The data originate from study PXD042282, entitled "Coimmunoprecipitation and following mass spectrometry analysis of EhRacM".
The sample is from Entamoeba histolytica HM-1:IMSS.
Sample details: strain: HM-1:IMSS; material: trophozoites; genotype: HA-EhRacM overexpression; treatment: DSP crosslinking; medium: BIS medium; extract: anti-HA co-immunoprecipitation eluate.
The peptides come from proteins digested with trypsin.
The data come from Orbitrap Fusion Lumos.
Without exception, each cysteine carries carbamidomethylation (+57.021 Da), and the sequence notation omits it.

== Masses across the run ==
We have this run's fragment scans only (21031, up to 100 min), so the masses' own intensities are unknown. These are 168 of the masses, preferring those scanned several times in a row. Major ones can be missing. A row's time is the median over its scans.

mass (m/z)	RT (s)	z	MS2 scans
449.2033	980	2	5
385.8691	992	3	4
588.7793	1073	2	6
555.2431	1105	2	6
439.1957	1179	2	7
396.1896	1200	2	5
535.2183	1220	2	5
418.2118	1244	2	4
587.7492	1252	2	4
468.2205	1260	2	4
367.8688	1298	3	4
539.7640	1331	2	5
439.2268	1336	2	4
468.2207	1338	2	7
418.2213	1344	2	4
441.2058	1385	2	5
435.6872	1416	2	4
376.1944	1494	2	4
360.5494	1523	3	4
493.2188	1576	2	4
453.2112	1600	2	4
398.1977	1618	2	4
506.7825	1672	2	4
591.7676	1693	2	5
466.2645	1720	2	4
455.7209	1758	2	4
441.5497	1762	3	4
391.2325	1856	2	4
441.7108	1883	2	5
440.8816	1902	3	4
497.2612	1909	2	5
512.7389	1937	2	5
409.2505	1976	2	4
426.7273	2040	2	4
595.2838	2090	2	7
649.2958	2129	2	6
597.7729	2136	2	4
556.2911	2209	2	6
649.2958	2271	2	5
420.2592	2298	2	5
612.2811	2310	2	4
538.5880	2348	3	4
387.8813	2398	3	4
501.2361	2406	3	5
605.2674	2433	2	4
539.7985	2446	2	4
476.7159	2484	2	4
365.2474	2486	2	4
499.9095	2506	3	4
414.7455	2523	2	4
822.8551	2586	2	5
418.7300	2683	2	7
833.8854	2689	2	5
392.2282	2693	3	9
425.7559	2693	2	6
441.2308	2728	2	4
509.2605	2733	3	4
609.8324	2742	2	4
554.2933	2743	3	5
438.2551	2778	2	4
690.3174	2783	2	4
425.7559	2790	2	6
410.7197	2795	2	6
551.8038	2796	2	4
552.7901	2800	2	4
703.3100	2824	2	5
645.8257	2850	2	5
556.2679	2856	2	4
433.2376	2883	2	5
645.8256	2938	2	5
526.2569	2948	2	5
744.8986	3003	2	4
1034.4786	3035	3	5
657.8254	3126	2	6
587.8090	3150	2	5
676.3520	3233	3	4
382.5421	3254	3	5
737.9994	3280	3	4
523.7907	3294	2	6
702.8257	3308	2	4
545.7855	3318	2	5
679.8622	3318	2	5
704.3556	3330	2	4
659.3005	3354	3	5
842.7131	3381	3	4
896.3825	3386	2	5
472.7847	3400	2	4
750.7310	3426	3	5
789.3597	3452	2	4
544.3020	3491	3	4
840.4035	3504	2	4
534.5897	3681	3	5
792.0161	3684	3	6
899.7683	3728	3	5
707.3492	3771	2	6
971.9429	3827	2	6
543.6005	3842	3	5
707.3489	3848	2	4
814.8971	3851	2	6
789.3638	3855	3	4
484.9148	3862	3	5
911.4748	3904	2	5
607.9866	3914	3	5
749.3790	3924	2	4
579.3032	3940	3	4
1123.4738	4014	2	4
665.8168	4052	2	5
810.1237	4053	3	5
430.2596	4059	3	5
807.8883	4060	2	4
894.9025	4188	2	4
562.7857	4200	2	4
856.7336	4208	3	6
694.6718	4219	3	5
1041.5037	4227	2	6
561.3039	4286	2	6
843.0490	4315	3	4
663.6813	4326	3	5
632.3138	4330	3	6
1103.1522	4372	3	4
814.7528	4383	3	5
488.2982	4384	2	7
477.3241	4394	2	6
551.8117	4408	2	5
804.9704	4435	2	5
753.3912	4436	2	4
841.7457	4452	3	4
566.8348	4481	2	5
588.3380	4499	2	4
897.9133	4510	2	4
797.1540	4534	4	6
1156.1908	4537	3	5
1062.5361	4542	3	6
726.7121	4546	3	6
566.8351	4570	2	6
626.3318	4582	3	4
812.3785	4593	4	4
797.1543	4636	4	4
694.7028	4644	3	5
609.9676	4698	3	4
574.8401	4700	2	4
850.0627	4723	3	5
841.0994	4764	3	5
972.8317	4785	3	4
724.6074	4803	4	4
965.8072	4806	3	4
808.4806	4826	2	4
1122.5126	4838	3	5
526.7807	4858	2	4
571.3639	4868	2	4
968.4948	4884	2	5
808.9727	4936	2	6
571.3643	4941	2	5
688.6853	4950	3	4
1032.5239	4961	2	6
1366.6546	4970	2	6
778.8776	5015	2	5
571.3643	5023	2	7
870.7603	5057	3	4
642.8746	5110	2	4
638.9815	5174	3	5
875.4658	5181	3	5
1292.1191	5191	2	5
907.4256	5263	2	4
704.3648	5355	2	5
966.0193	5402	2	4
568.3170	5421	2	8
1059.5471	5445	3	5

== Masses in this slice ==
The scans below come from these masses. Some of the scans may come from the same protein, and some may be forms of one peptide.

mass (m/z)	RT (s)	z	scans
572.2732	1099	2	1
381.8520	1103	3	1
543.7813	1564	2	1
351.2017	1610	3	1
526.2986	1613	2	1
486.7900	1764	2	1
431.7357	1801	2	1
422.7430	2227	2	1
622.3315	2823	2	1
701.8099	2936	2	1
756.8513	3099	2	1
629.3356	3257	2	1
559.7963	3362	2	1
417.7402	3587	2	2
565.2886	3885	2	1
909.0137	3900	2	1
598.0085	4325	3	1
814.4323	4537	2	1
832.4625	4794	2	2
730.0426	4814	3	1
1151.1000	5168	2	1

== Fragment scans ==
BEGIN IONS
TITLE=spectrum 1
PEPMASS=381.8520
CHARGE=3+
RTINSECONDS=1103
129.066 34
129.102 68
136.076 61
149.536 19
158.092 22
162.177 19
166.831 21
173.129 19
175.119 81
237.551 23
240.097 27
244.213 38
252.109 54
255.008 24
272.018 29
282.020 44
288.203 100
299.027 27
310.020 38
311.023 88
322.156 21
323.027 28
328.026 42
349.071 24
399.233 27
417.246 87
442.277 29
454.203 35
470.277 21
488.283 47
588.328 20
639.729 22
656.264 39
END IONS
Ion assignments:
- 158.09: y1-NH3+
- 175.12: y1+
- 252.11: b2+
- 288.20: y2+
- 399.23: y3-H2O+
- 417.25: y3+
- 454.20: b4+
- 470.28: y4-H2O+
- 488.28: y4+
- 656.26: b6+
Rank 1: NHTTSDAEIR - confident, 99%

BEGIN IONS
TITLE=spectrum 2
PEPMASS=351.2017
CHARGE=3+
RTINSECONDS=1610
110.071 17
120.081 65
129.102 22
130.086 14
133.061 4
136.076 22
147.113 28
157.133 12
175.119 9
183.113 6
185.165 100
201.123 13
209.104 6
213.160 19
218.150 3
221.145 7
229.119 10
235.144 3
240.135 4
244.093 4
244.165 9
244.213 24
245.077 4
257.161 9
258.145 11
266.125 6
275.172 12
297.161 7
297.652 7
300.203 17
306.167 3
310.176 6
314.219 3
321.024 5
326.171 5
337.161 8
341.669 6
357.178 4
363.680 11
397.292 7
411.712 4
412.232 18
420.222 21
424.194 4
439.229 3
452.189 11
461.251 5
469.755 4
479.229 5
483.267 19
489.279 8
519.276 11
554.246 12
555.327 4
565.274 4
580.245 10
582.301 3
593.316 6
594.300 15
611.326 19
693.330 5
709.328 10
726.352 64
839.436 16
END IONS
Ion assignments:
- 110.07: Imm-H
- 129.10: y1-H2O+
- 130.09: y1-NH3+
- 147.11: y1+
- 185.17: a2+
- 201.12: int. LD-CO
- 209.10: int. AH
- 213.16: b2+
- 229.12: int. LD
- 244.09: int. DQ
- 257.16: y2-H2O+
- 258.15: y2-NH3+
- 266.13: int. HQ
- 275.17: y2+
- 297.65: y5-NH3++
- 306.17: y5++
- 337.16: int. QAH
- 357.18: int. LDQ
- 363.68: y6++
- 411.71: y7-NH3++
- 412.23: y3+
- 420.22: y7++
- 452.19: int. DQAH
- 469.76: y8++
- 483.27: y4+
- 594.30: y5-NH3+
- 611.33: y5+
- 709.33: y6-NH3+
- 726.35: y6+
- 839.44: y7+
Rank 1: IVLDQAHQK - confident, 99%

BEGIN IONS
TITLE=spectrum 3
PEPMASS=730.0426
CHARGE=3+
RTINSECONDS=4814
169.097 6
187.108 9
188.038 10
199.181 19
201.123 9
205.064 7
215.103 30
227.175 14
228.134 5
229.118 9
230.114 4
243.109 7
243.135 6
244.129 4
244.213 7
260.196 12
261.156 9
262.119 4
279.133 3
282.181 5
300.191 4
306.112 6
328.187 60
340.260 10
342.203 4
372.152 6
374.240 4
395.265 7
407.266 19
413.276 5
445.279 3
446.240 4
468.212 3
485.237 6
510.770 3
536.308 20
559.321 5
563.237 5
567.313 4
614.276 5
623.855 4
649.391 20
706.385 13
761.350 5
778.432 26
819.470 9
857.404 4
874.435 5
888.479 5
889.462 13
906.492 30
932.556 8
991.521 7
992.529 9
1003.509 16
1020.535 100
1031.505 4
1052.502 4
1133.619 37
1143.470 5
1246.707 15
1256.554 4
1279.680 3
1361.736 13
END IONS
Ion assignments:
- 205.06: b2+
- 244.13: y2-NH3+
- 261.16: y2+
- 306.11: b3+
- 374.24: y3+
- 445.28: y4+
- 559.32: y5+
- 563.24: b11-H2O++
- 706.39: y6+
- 819.47: y7+
- 906.49: y16++
- 932.56: y8+
- 992.53: y18++
- 1143.47: b11+
- 1256.55: b12+
Rank 1: GM[Oxidation]TANEVSHEAIILFNAINK - confident, 99%

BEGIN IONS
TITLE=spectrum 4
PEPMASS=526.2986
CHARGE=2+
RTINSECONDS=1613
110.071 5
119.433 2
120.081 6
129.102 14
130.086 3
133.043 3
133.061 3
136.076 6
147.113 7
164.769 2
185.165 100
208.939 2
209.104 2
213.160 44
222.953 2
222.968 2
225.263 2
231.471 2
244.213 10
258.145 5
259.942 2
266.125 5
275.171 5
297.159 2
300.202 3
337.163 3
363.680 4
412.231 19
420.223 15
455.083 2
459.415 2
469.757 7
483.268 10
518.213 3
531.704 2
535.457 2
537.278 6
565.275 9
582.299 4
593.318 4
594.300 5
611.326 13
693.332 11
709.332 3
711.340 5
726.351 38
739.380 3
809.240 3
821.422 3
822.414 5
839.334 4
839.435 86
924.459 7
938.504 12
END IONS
Same neutral mass as scan 2, in a different charge state and at about the same time. Recurring here: that scan's y3+, y4+, y5+, y6+, y6++, y7+, y7++ and y8++.
Ion assignments:
- 110.07: Imm-H
- 129.10: y1-H2O+
- 130.09: y1-NH3+
- 147.11: y1+
- 185.17: a2+
- 209.10: int. AH
- 213.16: b2+
- 258.15: y2-NH3+
- 266.13: int. HQ
- 275.17: y2+
- 337.16: int. QAH
- 363.68: y6++
- 412.23: y3+
- 420.22: y7++
- 469.76: y8++
- 483.27: y4+
- 594.30: y5-NH3+
- 611.33: y5+
- 709.33: y6-NH3+
- 726.35: y6+
- 821.42: y7-H2O+
- 822.41: y7-NH3+
- 839.44: y7+
- 938.50: y8+
Rank 1: IVLDQAHQK - confident, 99%

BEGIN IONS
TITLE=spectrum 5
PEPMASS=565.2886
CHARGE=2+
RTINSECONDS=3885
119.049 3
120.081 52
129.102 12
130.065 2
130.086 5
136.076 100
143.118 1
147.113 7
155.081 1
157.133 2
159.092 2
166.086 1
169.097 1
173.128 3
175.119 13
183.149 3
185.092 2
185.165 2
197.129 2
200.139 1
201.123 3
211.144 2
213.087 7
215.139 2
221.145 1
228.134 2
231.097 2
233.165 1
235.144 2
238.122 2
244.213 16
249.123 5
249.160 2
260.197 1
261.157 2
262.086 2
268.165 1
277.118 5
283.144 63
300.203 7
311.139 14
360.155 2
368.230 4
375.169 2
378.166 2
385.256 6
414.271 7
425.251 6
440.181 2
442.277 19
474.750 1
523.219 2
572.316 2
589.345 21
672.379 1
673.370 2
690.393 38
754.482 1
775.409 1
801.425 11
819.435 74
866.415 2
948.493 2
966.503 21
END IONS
Ion assignments:
- 120.08: Imm-F
- 136.08: Imm-Y
- 155.08: int. GP
- 175.12: y1+
- 183.15: int. PI-CO
- 211.14: int. PI
- 213.09: int. ET-H2O
- 231.10: int. ET
- 249.12: int. TF
- 268.17: int. GPI
- 277.12: int. FE
- 283.14: a2+
- 311.14: b2+
- 360.16: int. FET-H2O
- 368.23: y3-NH3+
- 378.17: int. FET
- 385.26: y3+
- 425.25: y4-NH3+
- 440.18: b3+
- 442.28: y4+
- 474.75: y8-H2O++
- 523.22: b4-H2O+
- 572.32: y5-NH3+
- 589.35: y5+
- 672.38: y6-H2O+
- 673.37: y6-NH3+
- 690.39: y6+
- 801.43: y7-H2O+
- 819.44: y7+
- 948.49: y8-H2O+
- 966.50: y8+
Rank 1: YFETFGPIR - confident, 99%

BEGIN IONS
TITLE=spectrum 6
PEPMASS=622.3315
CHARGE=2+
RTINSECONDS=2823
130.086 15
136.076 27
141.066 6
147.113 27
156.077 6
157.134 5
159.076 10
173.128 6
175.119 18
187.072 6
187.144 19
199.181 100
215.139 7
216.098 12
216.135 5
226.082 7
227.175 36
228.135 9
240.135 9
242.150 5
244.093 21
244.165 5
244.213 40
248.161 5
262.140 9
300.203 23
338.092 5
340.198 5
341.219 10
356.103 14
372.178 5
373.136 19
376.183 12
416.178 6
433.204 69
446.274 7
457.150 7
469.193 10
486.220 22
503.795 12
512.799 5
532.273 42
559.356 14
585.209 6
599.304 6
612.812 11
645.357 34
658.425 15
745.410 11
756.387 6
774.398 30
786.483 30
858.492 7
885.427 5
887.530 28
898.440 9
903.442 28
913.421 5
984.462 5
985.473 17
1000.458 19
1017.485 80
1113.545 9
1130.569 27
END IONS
Ion assignments:
- 130.09: y1-NH3+
- 147.11: y1+
- 199.18: a2+
- 216.10: int. NE-CO
- 226.08: int. NE-H2O
- 227.18: b2+
- 228.14: int. LN
- 244.09: int. NE
- 262.14: y2+
- 341.22: b3+
- 372.18: int. EEL
- 373.14: int. NEE
- 376.18: y3+
- 416.18: y4-NH3+
- 433.20: y4+
- 486.22: int. LNEE
- 532.27: y5+
- 599.30: b5+
- 645.36: y6+
- 756.39: y7-H2O+
- 774.40: y7+
- 885.43: y8-H2O+
- 903.44: y8+
- 1000.46: y9-NH3+
- 1017.49: y9+
- 1113.55: y10-NH3+
- 1130.57: y10+
Rank 1: ILNEELVGNDK - confident, 99%

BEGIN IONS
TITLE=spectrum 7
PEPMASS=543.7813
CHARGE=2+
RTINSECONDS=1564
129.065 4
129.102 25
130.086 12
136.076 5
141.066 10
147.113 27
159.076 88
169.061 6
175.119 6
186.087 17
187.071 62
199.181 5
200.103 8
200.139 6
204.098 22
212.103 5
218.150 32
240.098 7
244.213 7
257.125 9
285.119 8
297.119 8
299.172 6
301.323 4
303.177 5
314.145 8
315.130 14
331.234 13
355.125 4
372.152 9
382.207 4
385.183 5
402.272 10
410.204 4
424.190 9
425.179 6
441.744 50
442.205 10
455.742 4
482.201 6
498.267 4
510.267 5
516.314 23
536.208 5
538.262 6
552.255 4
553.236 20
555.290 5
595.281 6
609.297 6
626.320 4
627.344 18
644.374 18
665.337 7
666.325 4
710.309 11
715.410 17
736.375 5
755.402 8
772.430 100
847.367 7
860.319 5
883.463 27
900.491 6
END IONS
Ion assignments:
- 129.07: int. GA
- 129.10: y1-H2O+
- 130.09: y1-NH3+
- 147.11: y1+
- 159.08: a2+
- 169.06: b2-H2O+
- 186.09: int. QG
- 187.07: b2+
- 200.10: int. AQ
- 200.14: y2-H2O+
- 218.15: y2+
- 257.13: int. AQG
- 297.12: b3-H2O+
- 299.17: int. NAL
- 314.15: int. AQN
- 315.13: b3+
- 331.23: y3+
- 355.13: b4-NH3+
- 372.15: b4+
- 385.18: int. QGAQ
- 402.27: y4+
- 425.18: b5-H2O+
- 516.31: y5+
- 553.24: b6-H2O+
- 627.34: y6-NH3+
- 644.37: y6+
- 715.41: y7+
- 755.40: y8-NH3+
- 772.43: y8+
- 883.46: y9-NH3+
- 900.49: y9+
Rank 1: DAQGAQNALAK - confident, 99%

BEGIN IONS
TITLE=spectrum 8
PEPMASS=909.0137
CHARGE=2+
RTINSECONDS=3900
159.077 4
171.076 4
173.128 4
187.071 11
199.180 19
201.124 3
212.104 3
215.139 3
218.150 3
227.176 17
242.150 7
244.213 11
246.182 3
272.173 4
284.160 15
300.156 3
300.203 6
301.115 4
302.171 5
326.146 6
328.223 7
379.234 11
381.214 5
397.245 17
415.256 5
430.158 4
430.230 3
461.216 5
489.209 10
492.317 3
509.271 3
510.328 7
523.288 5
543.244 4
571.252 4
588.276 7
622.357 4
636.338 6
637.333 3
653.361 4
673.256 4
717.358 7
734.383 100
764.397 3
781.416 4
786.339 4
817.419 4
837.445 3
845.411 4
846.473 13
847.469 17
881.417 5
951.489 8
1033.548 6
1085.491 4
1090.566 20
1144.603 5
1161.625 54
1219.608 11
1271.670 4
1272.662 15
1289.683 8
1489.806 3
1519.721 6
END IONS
Ion assignments:
- 199.18: a2+
- 201.12: y2-NH3+
- 218.15: y2+
- 227.18: b2+
- 284.16: int. ITS-H2O
- 302.17: int. ITS
- 328.22: b3+
- 381.21: y3+
- 397.25: b4-H2O+
- 415.26: b4+
- 430.23: int. TSIQ
- 509.27: y4+
- 510.33: b5-H2O+
- 622.36: y5+
- 636.34: y11-H2O++
- 653.36: int. PINSQL
- 837.45: y7+
- 951.49: y8+
- 1144.60: y10-NH3+
- 1161.63: y10+
- 1271.67: y11-H2O+
- 1272.66: y11-NH3+
- 1289.68: y11+
- 1489.81: y13+
Rank 1: LITSIQPINSQLQYAK - confident, 99%

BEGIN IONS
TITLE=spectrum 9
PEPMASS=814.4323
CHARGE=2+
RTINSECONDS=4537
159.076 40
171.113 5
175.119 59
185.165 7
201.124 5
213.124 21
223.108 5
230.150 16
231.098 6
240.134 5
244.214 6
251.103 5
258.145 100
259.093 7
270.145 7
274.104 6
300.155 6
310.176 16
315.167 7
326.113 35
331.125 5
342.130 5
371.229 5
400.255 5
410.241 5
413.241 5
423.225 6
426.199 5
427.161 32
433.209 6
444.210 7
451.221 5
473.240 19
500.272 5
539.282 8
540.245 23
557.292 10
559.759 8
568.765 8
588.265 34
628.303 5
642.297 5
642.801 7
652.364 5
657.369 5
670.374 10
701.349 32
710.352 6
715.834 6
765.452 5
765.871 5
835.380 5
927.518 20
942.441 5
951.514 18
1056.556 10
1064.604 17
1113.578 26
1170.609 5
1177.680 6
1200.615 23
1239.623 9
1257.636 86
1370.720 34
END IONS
Ion assignments:
- 159.08: b2+
- 171.11: int. LG
- 230.15: a3+
- 240.13: b3-H2O+
- 258.15: b3+
- 274.10: int. SGE
- 300.16: int. GEI
- 310.18: y2+
- 315.17: int. LGSG
- 331.13: int. GSGE
- 371.23: b4+
- 410.24: b5-H2O+
- 413.24: int. GEIL
- 473.24: y3+
- 557.29: y9++
- 588.27: y4+
- 701.35: b8+
- 927.52: b10+
- 1056.56: y8+
- 1113.58: y9+
- 1200.62: y10+
- 1239.62: y11-H2O+
- 1257.64: y11+
- 1370.72: y12+
Rank 1: TGVLGSGEILIDYYK - confident, 99%

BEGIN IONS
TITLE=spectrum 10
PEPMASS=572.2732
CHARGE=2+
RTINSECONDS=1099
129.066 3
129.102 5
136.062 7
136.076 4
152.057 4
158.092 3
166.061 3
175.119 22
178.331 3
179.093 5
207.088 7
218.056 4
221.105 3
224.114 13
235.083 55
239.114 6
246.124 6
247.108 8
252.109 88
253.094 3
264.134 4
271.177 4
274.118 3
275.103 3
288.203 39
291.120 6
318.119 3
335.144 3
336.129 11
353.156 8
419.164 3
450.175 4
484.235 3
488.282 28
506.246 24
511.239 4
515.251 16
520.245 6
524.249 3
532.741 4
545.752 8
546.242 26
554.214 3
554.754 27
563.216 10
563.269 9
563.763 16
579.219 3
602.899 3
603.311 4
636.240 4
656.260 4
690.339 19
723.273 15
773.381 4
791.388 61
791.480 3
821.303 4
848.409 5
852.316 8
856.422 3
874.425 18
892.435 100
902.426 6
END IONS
The same neutral mass as scan 1, in a different charge state and at about the same time. Recurring here: scan 1's b2+, b6+, y1+, y2+ and y4+.
Ion assignments:
- 158.09: y1-NH3+
- 175.12: y1+
- 221.11: int. HT-H2O
- 224.11: a2+
- 235.08: b2-NH3+
- 239.11: int. HT
- 252.11: b2+
- 271.18: y2-NH3+
- 288.20: y2+
- 335.14: b3-H2O+
- 336.13: b3-NH3+
- 353.16: b3+
- 488.28: y4+
- 506.25: y9-H2O++
- 515.25: y9++
- 563.27: precursor-H2O++
- 563.76: precursor-NH3++
- 603.31: y5+
- 656.26: b6+
- 690.34: y6+
- 773.38: y7-H2O+
- 791.39: y7+
- 874.43: y8-H2O+
- 892.44: y8+
Rank 1: NHTTSDAEIR - confident, 99%

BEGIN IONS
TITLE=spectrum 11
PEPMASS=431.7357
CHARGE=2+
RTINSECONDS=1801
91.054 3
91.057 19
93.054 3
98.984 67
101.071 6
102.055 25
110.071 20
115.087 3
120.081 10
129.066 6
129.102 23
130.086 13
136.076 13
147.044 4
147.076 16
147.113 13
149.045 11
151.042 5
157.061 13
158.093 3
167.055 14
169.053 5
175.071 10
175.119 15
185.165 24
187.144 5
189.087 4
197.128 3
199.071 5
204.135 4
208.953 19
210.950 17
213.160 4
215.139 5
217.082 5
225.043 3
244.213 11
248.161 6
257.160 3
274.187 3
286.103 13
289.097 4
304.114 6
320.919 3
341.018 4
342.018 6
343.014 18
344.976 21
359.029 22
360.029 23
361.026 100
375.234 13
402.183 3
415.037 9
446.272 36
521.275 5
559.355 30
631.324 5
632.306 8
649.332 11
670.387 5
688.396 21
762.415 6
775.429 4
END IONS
Ion assignments:
- 102.06: Imm-E
- 147.08: a2+
- 157.06: b2-H2O+
- 158.09: y1-NH3+
- 175.07: b2+
- 175.12: y1+
- 257.16: y2-NH3+
- 274.19: y2+
- 286.10: b3-H2O+
- 304.11: b3+
- 375.23: y3+
- 446.27: y4+
- 559.36: y5+
- 670.39: y6-H2O+
- 688.40: y6+
- 775.43: y7+
Rank 1: SSELATVR - confident, 99%

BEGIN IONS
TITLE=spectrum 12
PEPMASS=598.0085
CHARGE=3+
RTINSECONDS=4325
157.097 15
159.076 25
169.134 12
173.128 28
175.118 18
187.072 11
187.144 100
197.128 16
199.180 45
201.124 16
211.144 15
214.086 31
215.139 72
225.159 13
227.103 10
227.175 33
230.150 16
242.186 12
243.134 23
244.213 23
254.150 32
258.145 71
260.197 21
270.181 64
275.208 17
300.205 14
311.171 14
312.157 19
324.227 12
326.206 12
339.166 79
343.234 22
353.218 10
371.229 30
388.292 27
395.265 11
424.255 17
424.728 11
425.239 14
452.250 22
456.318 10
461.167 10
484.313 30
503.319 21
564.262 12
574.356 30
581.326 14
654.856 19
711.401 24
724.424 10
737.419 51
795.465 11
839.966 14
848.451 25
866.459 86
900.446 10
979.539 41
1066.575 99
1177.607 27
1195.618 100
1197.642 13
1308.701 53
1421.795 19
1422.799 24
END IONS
Ion assignments:
- 157.10: int. GV
- 159.08: int. TG
- 173.13: int. SI-CO
- 187.07: int. AD
- 187.14: a2+
- 197.13: b2-H2O+
- 199.18: int. LL-CO
- 201.12: int. SI
- 215.14: b2+
- 227.18: int. LL
- 242.19: int. LK
- 243.13: int. LE
- 254.15: b3-H2O+
- 258.15: int. TGV
- 270.18: int. GVL
- 275.21: y2+
- 343.23: a4+
- 353.22: b4-H2O+
- 371.23: b4+
- 388.29: y3+
- 424.73: y7-H2O++
- 456.32: a5+
- 484.31: b5+
- 503.32: y4+
- 574.36: y5+
- 654.86: y11++
- 711.40: y12++
- 737.42: y6+
- 795.47: b8-H2O+
- 839.97: y15++
- 848.45: y7-H2O+
- 866.46: y7+
- 979.54: y8+
- 1066.58: y9+
- 1177.61: y10-H2O+
- 1195.62: y10+
- 1308.70: y11+
- 1421.80: y12+
- 1422.80: y12+ iso1
Rank 1: ITGVLLESIEYADLKK - confident, 99%

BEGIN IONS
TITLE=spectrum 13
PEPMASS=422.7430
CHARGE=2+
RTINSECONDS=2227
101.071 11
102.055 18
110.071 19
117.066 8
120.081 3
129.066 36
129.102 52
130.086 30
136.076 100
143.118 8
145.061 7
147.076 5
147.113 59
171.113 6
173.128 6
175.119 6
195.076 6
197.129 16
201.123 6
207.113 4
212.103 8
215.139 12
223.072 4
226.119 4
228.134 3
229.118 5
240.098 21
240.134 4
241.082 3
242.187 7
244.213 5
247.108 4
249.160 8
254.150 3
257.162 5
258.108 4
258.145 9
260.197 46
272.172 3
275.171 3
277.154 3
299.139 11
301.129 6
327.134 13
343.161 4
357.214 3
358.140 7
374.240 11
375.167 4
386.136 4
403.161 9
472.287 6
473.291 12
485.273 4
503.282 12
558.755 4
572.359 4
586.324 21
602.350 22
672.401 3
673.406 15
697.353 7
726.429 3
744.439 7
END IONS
Ion assignments:
- 102.06: a1+
- 129.10: y1-H2O+
- 130.09: y1-NH3+
- 147.11: y1+
- 215.14: a2+
- 242.19: y2-H2O+
- 260.20: y2+
- 343.16: int. VEN
- 357.21: y3-NH3+
- 374.24: y3+
- 485.27: y4-H2O+
- 503.28: y4+
- 602.35: y5+
Rank 1: EIVENIK - tentative, 45%; EIVENLK - tentative, 45%

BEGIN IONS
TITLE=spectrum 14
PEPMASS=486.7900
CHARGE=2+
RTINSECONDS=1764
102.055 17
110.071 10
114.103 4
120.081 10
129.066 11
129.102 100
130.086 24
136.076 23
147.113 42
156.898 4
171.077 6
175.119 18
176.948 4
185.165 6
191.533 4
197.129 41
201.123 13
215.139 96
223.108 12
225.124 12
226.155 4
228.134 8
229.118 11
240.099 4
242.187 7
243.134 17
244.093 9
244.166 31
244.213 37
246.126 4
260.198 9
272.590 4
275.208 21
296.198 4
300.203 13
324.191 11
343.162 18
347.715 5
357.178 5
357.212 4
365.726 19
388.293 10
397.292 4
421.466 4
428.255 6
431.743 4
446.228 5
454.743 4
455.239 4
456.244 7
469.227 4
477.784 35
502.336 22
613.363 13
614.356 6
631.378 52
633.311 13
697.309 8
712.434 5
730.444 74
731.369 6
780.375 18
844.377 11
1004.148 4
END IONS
Ion assignments:
- 102.06: a1+
- 129.10: y1-H2O+
- 130.09: y1-NH3+
- 147.11: y1+
- 201.12: int. VE-CO
- 215.14: a2+
- 225.12: b2-H2O+
- 228.13: int. NL
- 229.12: int. VE
- 242.19: int. LK
- 243.13: b2+
- 244.09: int. EN
- 275.21: y2+
- 324.19: b3-H2O+
- 343.16: int. VEN
- 357.18: int. ENL
- 357.21: y6-NH3++
- 365.73: y6++
- 388.29: y3+
- 456.24: int. IVEN
- 477.78: precursor-H2O++
- 502.34: y4+
- 613.36: y5-H2O+
- 614.36: y5-NH3+
- 631.38: y5+
- 712.43: y6-H2O+
- 730.44: y6+
Rank 1: EIVENLKK - leaning, 70%; EIVENIKK - doubtful, 30%

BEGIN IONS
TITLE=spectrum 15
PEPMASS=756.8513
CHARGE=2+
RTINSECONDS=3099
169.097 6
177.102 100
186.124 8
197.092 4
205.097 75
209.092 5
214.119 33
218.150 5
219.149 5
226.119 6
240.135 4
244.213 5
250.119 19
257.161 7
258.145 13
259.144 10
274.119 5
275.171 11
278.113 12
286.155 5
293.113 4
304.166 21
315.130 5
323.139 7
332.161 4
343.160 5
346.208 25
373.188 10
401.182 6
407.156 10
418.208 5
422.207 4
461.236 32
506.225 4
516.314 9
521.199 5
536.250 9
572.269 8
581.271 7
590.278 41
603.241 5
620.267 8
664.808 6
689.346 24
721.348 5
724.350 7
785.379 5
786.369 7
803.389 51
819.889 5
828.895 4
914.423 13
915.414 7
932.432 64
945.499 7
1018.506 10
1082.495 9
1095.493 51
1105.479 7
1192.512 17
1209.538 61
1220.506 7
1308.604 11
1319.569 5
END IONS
Ion assignments:
- 177.10: a2+
- 186.12: int. VN-CO
- 205.10: b2+
- 214.12: int. VN
- 250.12: int. NY-CO
- 257.16: y2-H2O+
- 258.15: y2-NH3+
- 275.17: y2+
- 278.11: int. NY
- 286.16: b3-H2O+
- 293.11: int. YE
- 304.17: b3+
- 315.13: int. DAQ
- 343.16: int. ENV
- 346.21: y3+
- 401.18: b4-NH3+
- 407.16: int. NYE
- 418.21: b4+
- 461.24: y4+
- 506.23: int. VNYE
- 521.20: int. NYEN
- 572.27: y5-H2O+
- 581.27: b5+
- 590.28: y5+
- 689.35: y6+
- 785.38: y7-H2O+
- 786.37: y7-NH3+
- 803.39: y7+
- 914.42: y8-H2O+
- 915.41: y8-NH3+
- 932.43: y8+
- 1095.49: y9+
- 1192.51: y10-NH3+
- 1209.54: y10+
- 1308.60: y11+
Rank 1: GFVNYENVEDAQK - confident, 99%

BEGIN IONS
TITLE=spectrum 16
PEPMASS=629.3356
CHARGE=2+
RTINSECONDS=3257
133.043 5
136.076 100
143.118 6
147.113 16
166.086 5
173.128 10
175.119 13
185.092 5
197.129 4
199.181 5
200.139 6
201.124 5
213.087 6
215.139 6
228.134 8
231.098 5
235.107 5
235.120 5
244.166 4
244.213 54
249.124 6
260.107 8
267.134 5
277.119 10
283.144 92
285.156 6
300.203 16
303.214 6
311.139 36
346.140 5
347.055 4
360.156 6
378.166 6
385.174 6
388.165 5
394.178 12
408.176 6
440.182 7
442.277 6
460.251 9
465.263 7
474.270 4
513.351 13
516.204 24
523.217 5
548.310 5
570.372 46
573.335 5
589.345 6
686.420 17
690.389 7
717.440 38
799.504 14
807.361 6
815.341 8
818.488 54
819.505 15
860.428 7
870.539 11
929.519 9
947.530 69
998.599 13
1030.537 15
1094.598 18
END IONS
Against scan 5, the neutral mass is about 128.09 Da heavier. Shared peaks include scan 5's b2+ and b3+. Moved by the same mass: that scan's y1+ to 303.21 (y2+ here), y3+ to 513.35 (y4+ here), y4+ to 570.37 (y5+ here), y5+ to 717.44 (y6+ here), y6+ to 818.49 (y7+ here).
Ion assignments:
- 136.08: Imm-Y
- 147.11: y1+
- 213.09: int. ET-H2O
- 231.10: int. ET
- 249.12: int. TF
- 277.12: int. FE
- 283.14: a2+
- 303.21: y2+
- 311.14: b2+
- 360.16: int. FET-H2O
- 378.17: int. FET
- 440.18: b3+
- 465.26: y8-H2O++
- 474.27: y8++
- 513.35: y4+
- 523.22: b4-H2O+
- 570.37: y5+
- 717.44: y6+
- 818.49: y7+
- 929.52: y8-H2O+
- 947.53: y8+
- 1094.60: y9+
Rank 1: YFETFGPIRK - confident, 99%
Further peaks fit a co-eluting peptide: VCQAILLSPTR (2+, m/z 629.35): y1+ 175.12, b2+ 260.11, b3+ 388.17, y4+ 460.25, y5+ 573.34, y6+ 686.42, y7+ 799.50, y8+ 870.54, y9+ 998.60

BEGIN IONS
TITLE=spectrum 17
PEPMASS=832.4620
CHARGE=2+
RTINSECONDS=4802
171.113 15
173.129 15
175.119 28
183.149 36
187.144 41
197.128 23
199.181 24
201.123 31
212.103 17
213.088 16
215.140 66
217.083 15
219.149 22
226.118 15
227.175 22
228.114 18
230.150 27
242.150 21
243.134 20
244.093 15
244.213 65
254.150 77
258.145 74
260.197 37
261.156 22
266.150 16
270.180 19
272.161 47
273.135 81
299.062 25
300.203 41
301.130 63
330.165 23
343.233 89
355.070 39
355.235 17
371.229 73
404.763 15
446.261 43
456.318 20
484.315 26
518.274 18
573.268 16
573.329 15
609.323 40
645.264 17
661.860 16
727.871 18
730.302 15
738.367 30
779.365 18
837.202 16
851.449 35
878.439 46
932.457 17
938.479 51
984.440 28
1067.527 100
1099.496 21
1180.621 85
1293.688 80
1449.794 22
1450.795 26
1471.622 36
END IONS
Relative to scan 12, this peptide measures about 128.09 Da lighter. Shared peaks include scan 12's b2+, b4+ and b5+. Moved by the same mass: scan 12's y3+ to 260.20 (y2+ here), y5+ to 446.26 (y4+ here), y6+ to 609.32 (y5+ here), y7+ to 738.37 (y6+ here), y8+ to 851.45 (y7+ here).
Ion assignments:
- 173.13: int. SI-CO
- 187.14: a2+
- 197.13: b2-H2O+
- 199.18: int. LL-CO
- 201.12: int. SI
- 215.14: b2+
- 217.08: int. ES
- 227.18: int. LL
- 243.13: int. LE
- 254.15: b3-H2O+
- 258.15: int. TGV
- 260.20: y2+
- 270.18: int. GVL
- 272.16: b3+
- 330.17: int. LES
- 343.23: a4+
- 371.23: b4+
- 446.26: y4+
- 456.32: a5+
- 484.32: b5+
- 609.32: y5+
- 738.37: y6+
- 851.45: y7+
- 938.48: y8+
- 1067.53: y9+
- 1180.62: y10+
- 1293.69: y11+
- 1449.79: y13+
- 1450.80: y13+ iso1
Rank 1: ITGVLLESIEYADLK - confident, 99%

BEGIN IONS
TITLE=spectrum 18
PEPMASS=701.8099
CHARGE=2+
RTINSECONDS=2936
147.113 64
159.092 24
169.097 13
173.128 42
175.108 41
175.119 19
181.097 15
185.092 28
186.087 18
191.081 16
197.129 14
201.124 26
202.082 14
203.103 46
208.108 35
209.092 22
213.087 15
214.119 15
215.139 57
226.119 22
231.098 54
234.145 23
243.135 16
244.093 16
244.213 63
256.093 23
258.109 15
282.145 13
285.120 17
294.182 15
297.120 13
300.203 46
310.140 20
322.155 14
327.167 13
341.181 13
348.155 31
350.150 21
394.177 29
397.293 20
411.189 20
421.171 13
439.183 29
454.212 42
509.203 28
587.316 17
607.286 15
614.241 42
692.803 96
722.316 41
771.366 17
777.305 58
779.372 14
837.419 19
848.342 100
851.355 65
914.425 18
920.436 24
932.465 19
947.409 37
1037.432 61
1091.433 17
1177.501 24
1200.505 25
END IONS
Ion assignments:
- 147.11: y1+
- 208.11: b2-H2O+
- 209.09: b2-NH3+
- 226.12: b2+
- 294.18: y2+
- 310.14: b3-NH3+
- 327.17: b3+
- 439.18: b4-NH3+
- 454.21: y3+
- 614.24: y4+
- 692.80: precursor-H2O++
- 771.37: b7-H2O+
- 777.31: y5+
- 848.34: y6+
- 947.41: y7+
- 1091.43: b9-H2O+
- 1177.50: y9+
Rank 1: QPTEVAYCCFK - confident, 99%
Further peaks fit a co-eluting peptide: TTYWENVDCSK (2+, m/z 701.80): b2+ 203.10, y2+ 234.15, y3+ 394.18, y4+ 509.20, y6+ 722.32, y7+ 851.36, y8+ 1037.43, y9+ 1200.51

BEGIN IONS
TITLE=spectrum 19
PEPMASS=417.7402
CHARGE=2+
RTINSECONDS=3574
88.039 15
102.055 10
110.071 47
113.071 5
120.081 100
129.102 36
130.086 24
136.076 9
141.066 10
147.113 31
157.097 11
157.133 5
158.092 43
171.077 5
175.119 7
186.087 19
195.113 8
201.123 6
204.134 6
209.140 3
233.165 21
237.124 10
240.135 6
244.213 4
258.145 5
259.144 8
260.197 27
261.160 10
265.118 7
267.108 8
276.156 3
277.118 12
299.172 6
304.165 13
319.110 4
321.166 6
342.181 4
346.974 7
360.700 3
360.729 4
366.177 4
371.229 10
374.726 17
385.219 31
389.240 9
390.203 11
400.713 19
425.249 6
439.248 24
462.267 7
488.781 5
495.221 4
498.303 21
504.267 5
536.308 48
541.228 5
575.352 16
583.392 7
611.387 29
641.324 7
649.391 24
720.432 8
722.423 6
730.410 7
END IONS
Ion assignments:
- 102.06: Imm-E
- 120.08: Imm-F
- 129.10: y1-H2O+
- 130.09: y1-NH3+
- 147.11: y1+
- 158.09: a2+
- 186.09: b2+
- 260.20: y2+
- 299.17: b3+
- 371.23: y3-H2O+
- 389.24: y3+
- 390.20: int. LFE
- 536.31: y4+
- 649.39: y5+
- 720.43: y6+
Rank 1: NALFEIK - leaning, 70%; NALFELK - doubtful, 30%

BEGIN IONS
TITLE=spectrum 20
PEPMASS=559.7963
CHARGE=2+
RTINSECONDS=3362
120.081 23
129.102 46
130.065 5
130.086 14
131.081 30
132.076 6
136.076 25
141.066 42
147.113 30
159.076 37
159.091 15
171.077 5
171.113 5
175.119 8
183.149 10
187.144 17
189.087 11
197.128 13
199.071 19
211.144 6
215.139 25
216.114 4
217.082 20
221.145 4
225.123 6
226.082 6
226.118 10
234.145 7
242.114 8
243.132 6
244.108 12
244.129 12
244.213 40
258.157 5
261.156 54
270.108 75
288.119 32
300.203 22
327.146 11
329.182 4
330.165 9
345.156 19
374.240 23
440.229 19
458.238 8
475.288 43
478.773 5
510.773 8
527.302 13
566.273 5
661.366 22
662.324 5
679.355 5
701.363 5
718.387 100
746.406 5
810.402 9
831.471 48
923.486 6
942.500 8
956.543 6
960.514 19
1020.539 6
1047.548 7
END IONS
Ion assignments:
- 129.10: y1-H2O+
- 130.09: y1-NH3+
- 131.08: a2+
- 141.07: b2-H2O+
- 147.11: y1+
- 159.08: b2+
- 159.09: Imm-W
- 171.11: int. LG
- 187.14: int. TI-CO
- 189.09: int. SE-CO
- 197.13: int. TI-H2O
- 199.07: int. SE-H2O
- 215.14: int. TI
- 216.11: int. GW-CO
- 217.08: int. SE
- 225.12: int. EL-H2O
- 243.13: int. EL
- 244.11: int. GW
- 244.13: y2-NH3+
- 261.16: y2+
- 270.11: b3-H2O+
- 288.12: b3+
- 327.15: int. GWT-H2O
- 329.18: int. TIN
- 330.17: int. SEL
- 345.16: int. GWT
- 374.24: y3+
- 458.24: int. LGWT
- 475.29: y4+
- 661.37: y5+
- 701.36: y6-NH3+
- 718.39: y6+
- 831.47: y7+
- 942.50: y8-H2O+
- 960.51: y8+
- 1047.55: y9+
Rank 1: ASELGWTINK - confident, 99%

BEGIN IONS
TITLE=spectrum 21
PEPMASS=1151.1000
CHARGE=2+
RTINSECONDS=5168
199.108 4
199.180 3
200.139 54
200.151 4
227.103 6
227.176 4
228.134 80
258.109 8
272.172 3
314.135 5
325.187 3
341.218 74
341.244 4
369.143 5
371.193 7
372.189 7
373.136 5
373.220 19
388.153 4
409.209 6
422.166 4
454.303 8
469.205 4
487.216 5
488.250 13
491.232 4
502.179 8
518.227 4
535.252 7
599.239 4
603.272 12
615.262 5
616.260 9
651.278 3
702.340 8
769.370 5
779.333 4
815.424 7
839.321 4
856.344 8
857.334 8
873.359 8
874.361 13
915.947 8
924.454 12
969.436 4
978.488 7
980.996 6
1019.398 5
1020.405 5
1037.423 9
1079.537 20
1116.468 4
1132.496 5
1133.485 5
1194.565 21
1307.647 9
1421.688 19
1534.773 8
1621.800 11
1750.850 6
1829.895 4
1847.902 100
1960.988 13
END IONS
Ion assignments:
- 199.11: int. TP
- 199.18: int. II-CO
- 200.14: a2+
- 227.10: int. PE
- 227.18: int. II
- 228.13: b2+
- 272.17: y2+
- 314.14: int. PES
- 341.22: b3+
- 373.22: y3+
- 454.30: b4+
- 488.25: y4+
- 603.27: y5+
- 702.34: y6+
- 815.42: y7+
- 915.95: y16-NH3++
- 924.45: y16++
- 978.49: y8+
- 981.00: y17++
- 1079.54: y9+
- 1194.57: y10+
- 1307.65: y11+
- 1421.69: y12+
- 1534.77: y13+
- 1621.80: y14+
- 1750.85: y15+
- 1829.90: y16-H2O+
- 1847.90: y16+
- 1960.99: y17+
Rank 1: NIILPESLNLDTYLVDDTPR - confident, 99%

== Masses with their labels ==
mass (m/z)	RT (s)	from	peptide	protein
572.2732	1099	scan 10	NHTTSDAEIR	Polyadenylate-binding protein, putative (C4M6Y2)
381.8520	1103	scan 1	NHTTSDAEIR	Polyadenylate-binding protein, putative (C4M6Y2)
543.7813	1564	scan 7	DAQGAQNALAK	Polyadenylate-binding protein, putative (C4M6Y2)
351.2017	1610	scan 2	IVLDQAHQK	Polyadenylate-binding protein, putative (C4M6Y2)
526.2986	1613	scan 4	IVLDQAHQK	Polyadenylate-binding protein, putative (C4M6Y2)
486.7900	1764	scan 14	EIVENLKK (I or L uncertain)	Polyadenylate-binding protein, putative (C4M6Y2)
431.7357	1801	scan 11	SSELATVR	Uncharacterized protein (C4LZ98)
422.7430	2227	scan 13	EIVENIK (I or L uncertain)	Polyadenylate-binding protein, putative (C4M6Y2)
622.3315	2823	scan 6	ILNEELVGNDK	Uncharacterized protein (C4LZ98)
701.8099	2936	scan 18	QPTEVAYCCFK	Polyadenylate-binding protein, putative (C4M6Y2)
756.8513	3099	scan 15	GFVNYENVEDAQK	Polyadenylate-binding protein, putative (C4M6Y2)
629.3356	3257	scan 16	YFETFGPIRK	Polyadenylate-binding protein, putative (C4M6Y2)
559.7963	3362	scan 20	ASELGWTINK	Polyadenylate-binding protein, putative (C4M6Y2)
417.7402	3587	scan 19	NALFEIK (I or L uncertain)	Polyadenylate-binding protein, putative (C4M6Y2)
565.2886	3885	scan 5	YFETFGPIR	Polyadenylate-binding protein, putative (C4M6Y2)
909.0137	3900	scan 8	LITSIQPINSQLQYAK	Uncharacterized protein (C4LZ98)
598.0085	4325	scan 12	ITGVLLESIEYADLKK	Polyadenylate-binding protein, putative (C4M6Y2)
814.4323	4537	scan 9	TGVLGSGEILIDYYK	Polyadenylate-binding protein, putative (C4M6Y2)
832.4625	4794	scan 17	ITGVLLESIEYADLK	Polyadenylate-binding protein, putative (C4M6Y2)
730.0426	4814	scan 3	GM[Oxidation]TANEVSHEAIILFNAINK	Uncharacterized protein (C4LZ98)
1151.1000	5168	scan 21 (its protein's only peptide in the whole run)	NIILPESLNLDTYLVDDTPR	Small nuclear ribonucleoprotein Sm D1 (B1N466) (rests on one peptide)

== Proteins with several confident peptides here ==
- Scans 1, 2, 4, 5, 7, 9, 10, 12, 13, 14, 15, 16, 17, 18, 19 and 20: 14 peptides of Polyadenylate-binding protein, putative (EHI_033250, C4M6Y2). These scans cover residues 208-217, 227-235, 238-250, 257-271, 282-288, 307-316, 336-367, 474-489 and 504-511 of its 514 residues.
- Scans 3, 6, 8 and 11: 4 peptides of Uncharacterized protein (EHI_000470, C4LZ98). These scans cover residues 13-20, 256-275, 678-688 and 716-731 of its 754 residues.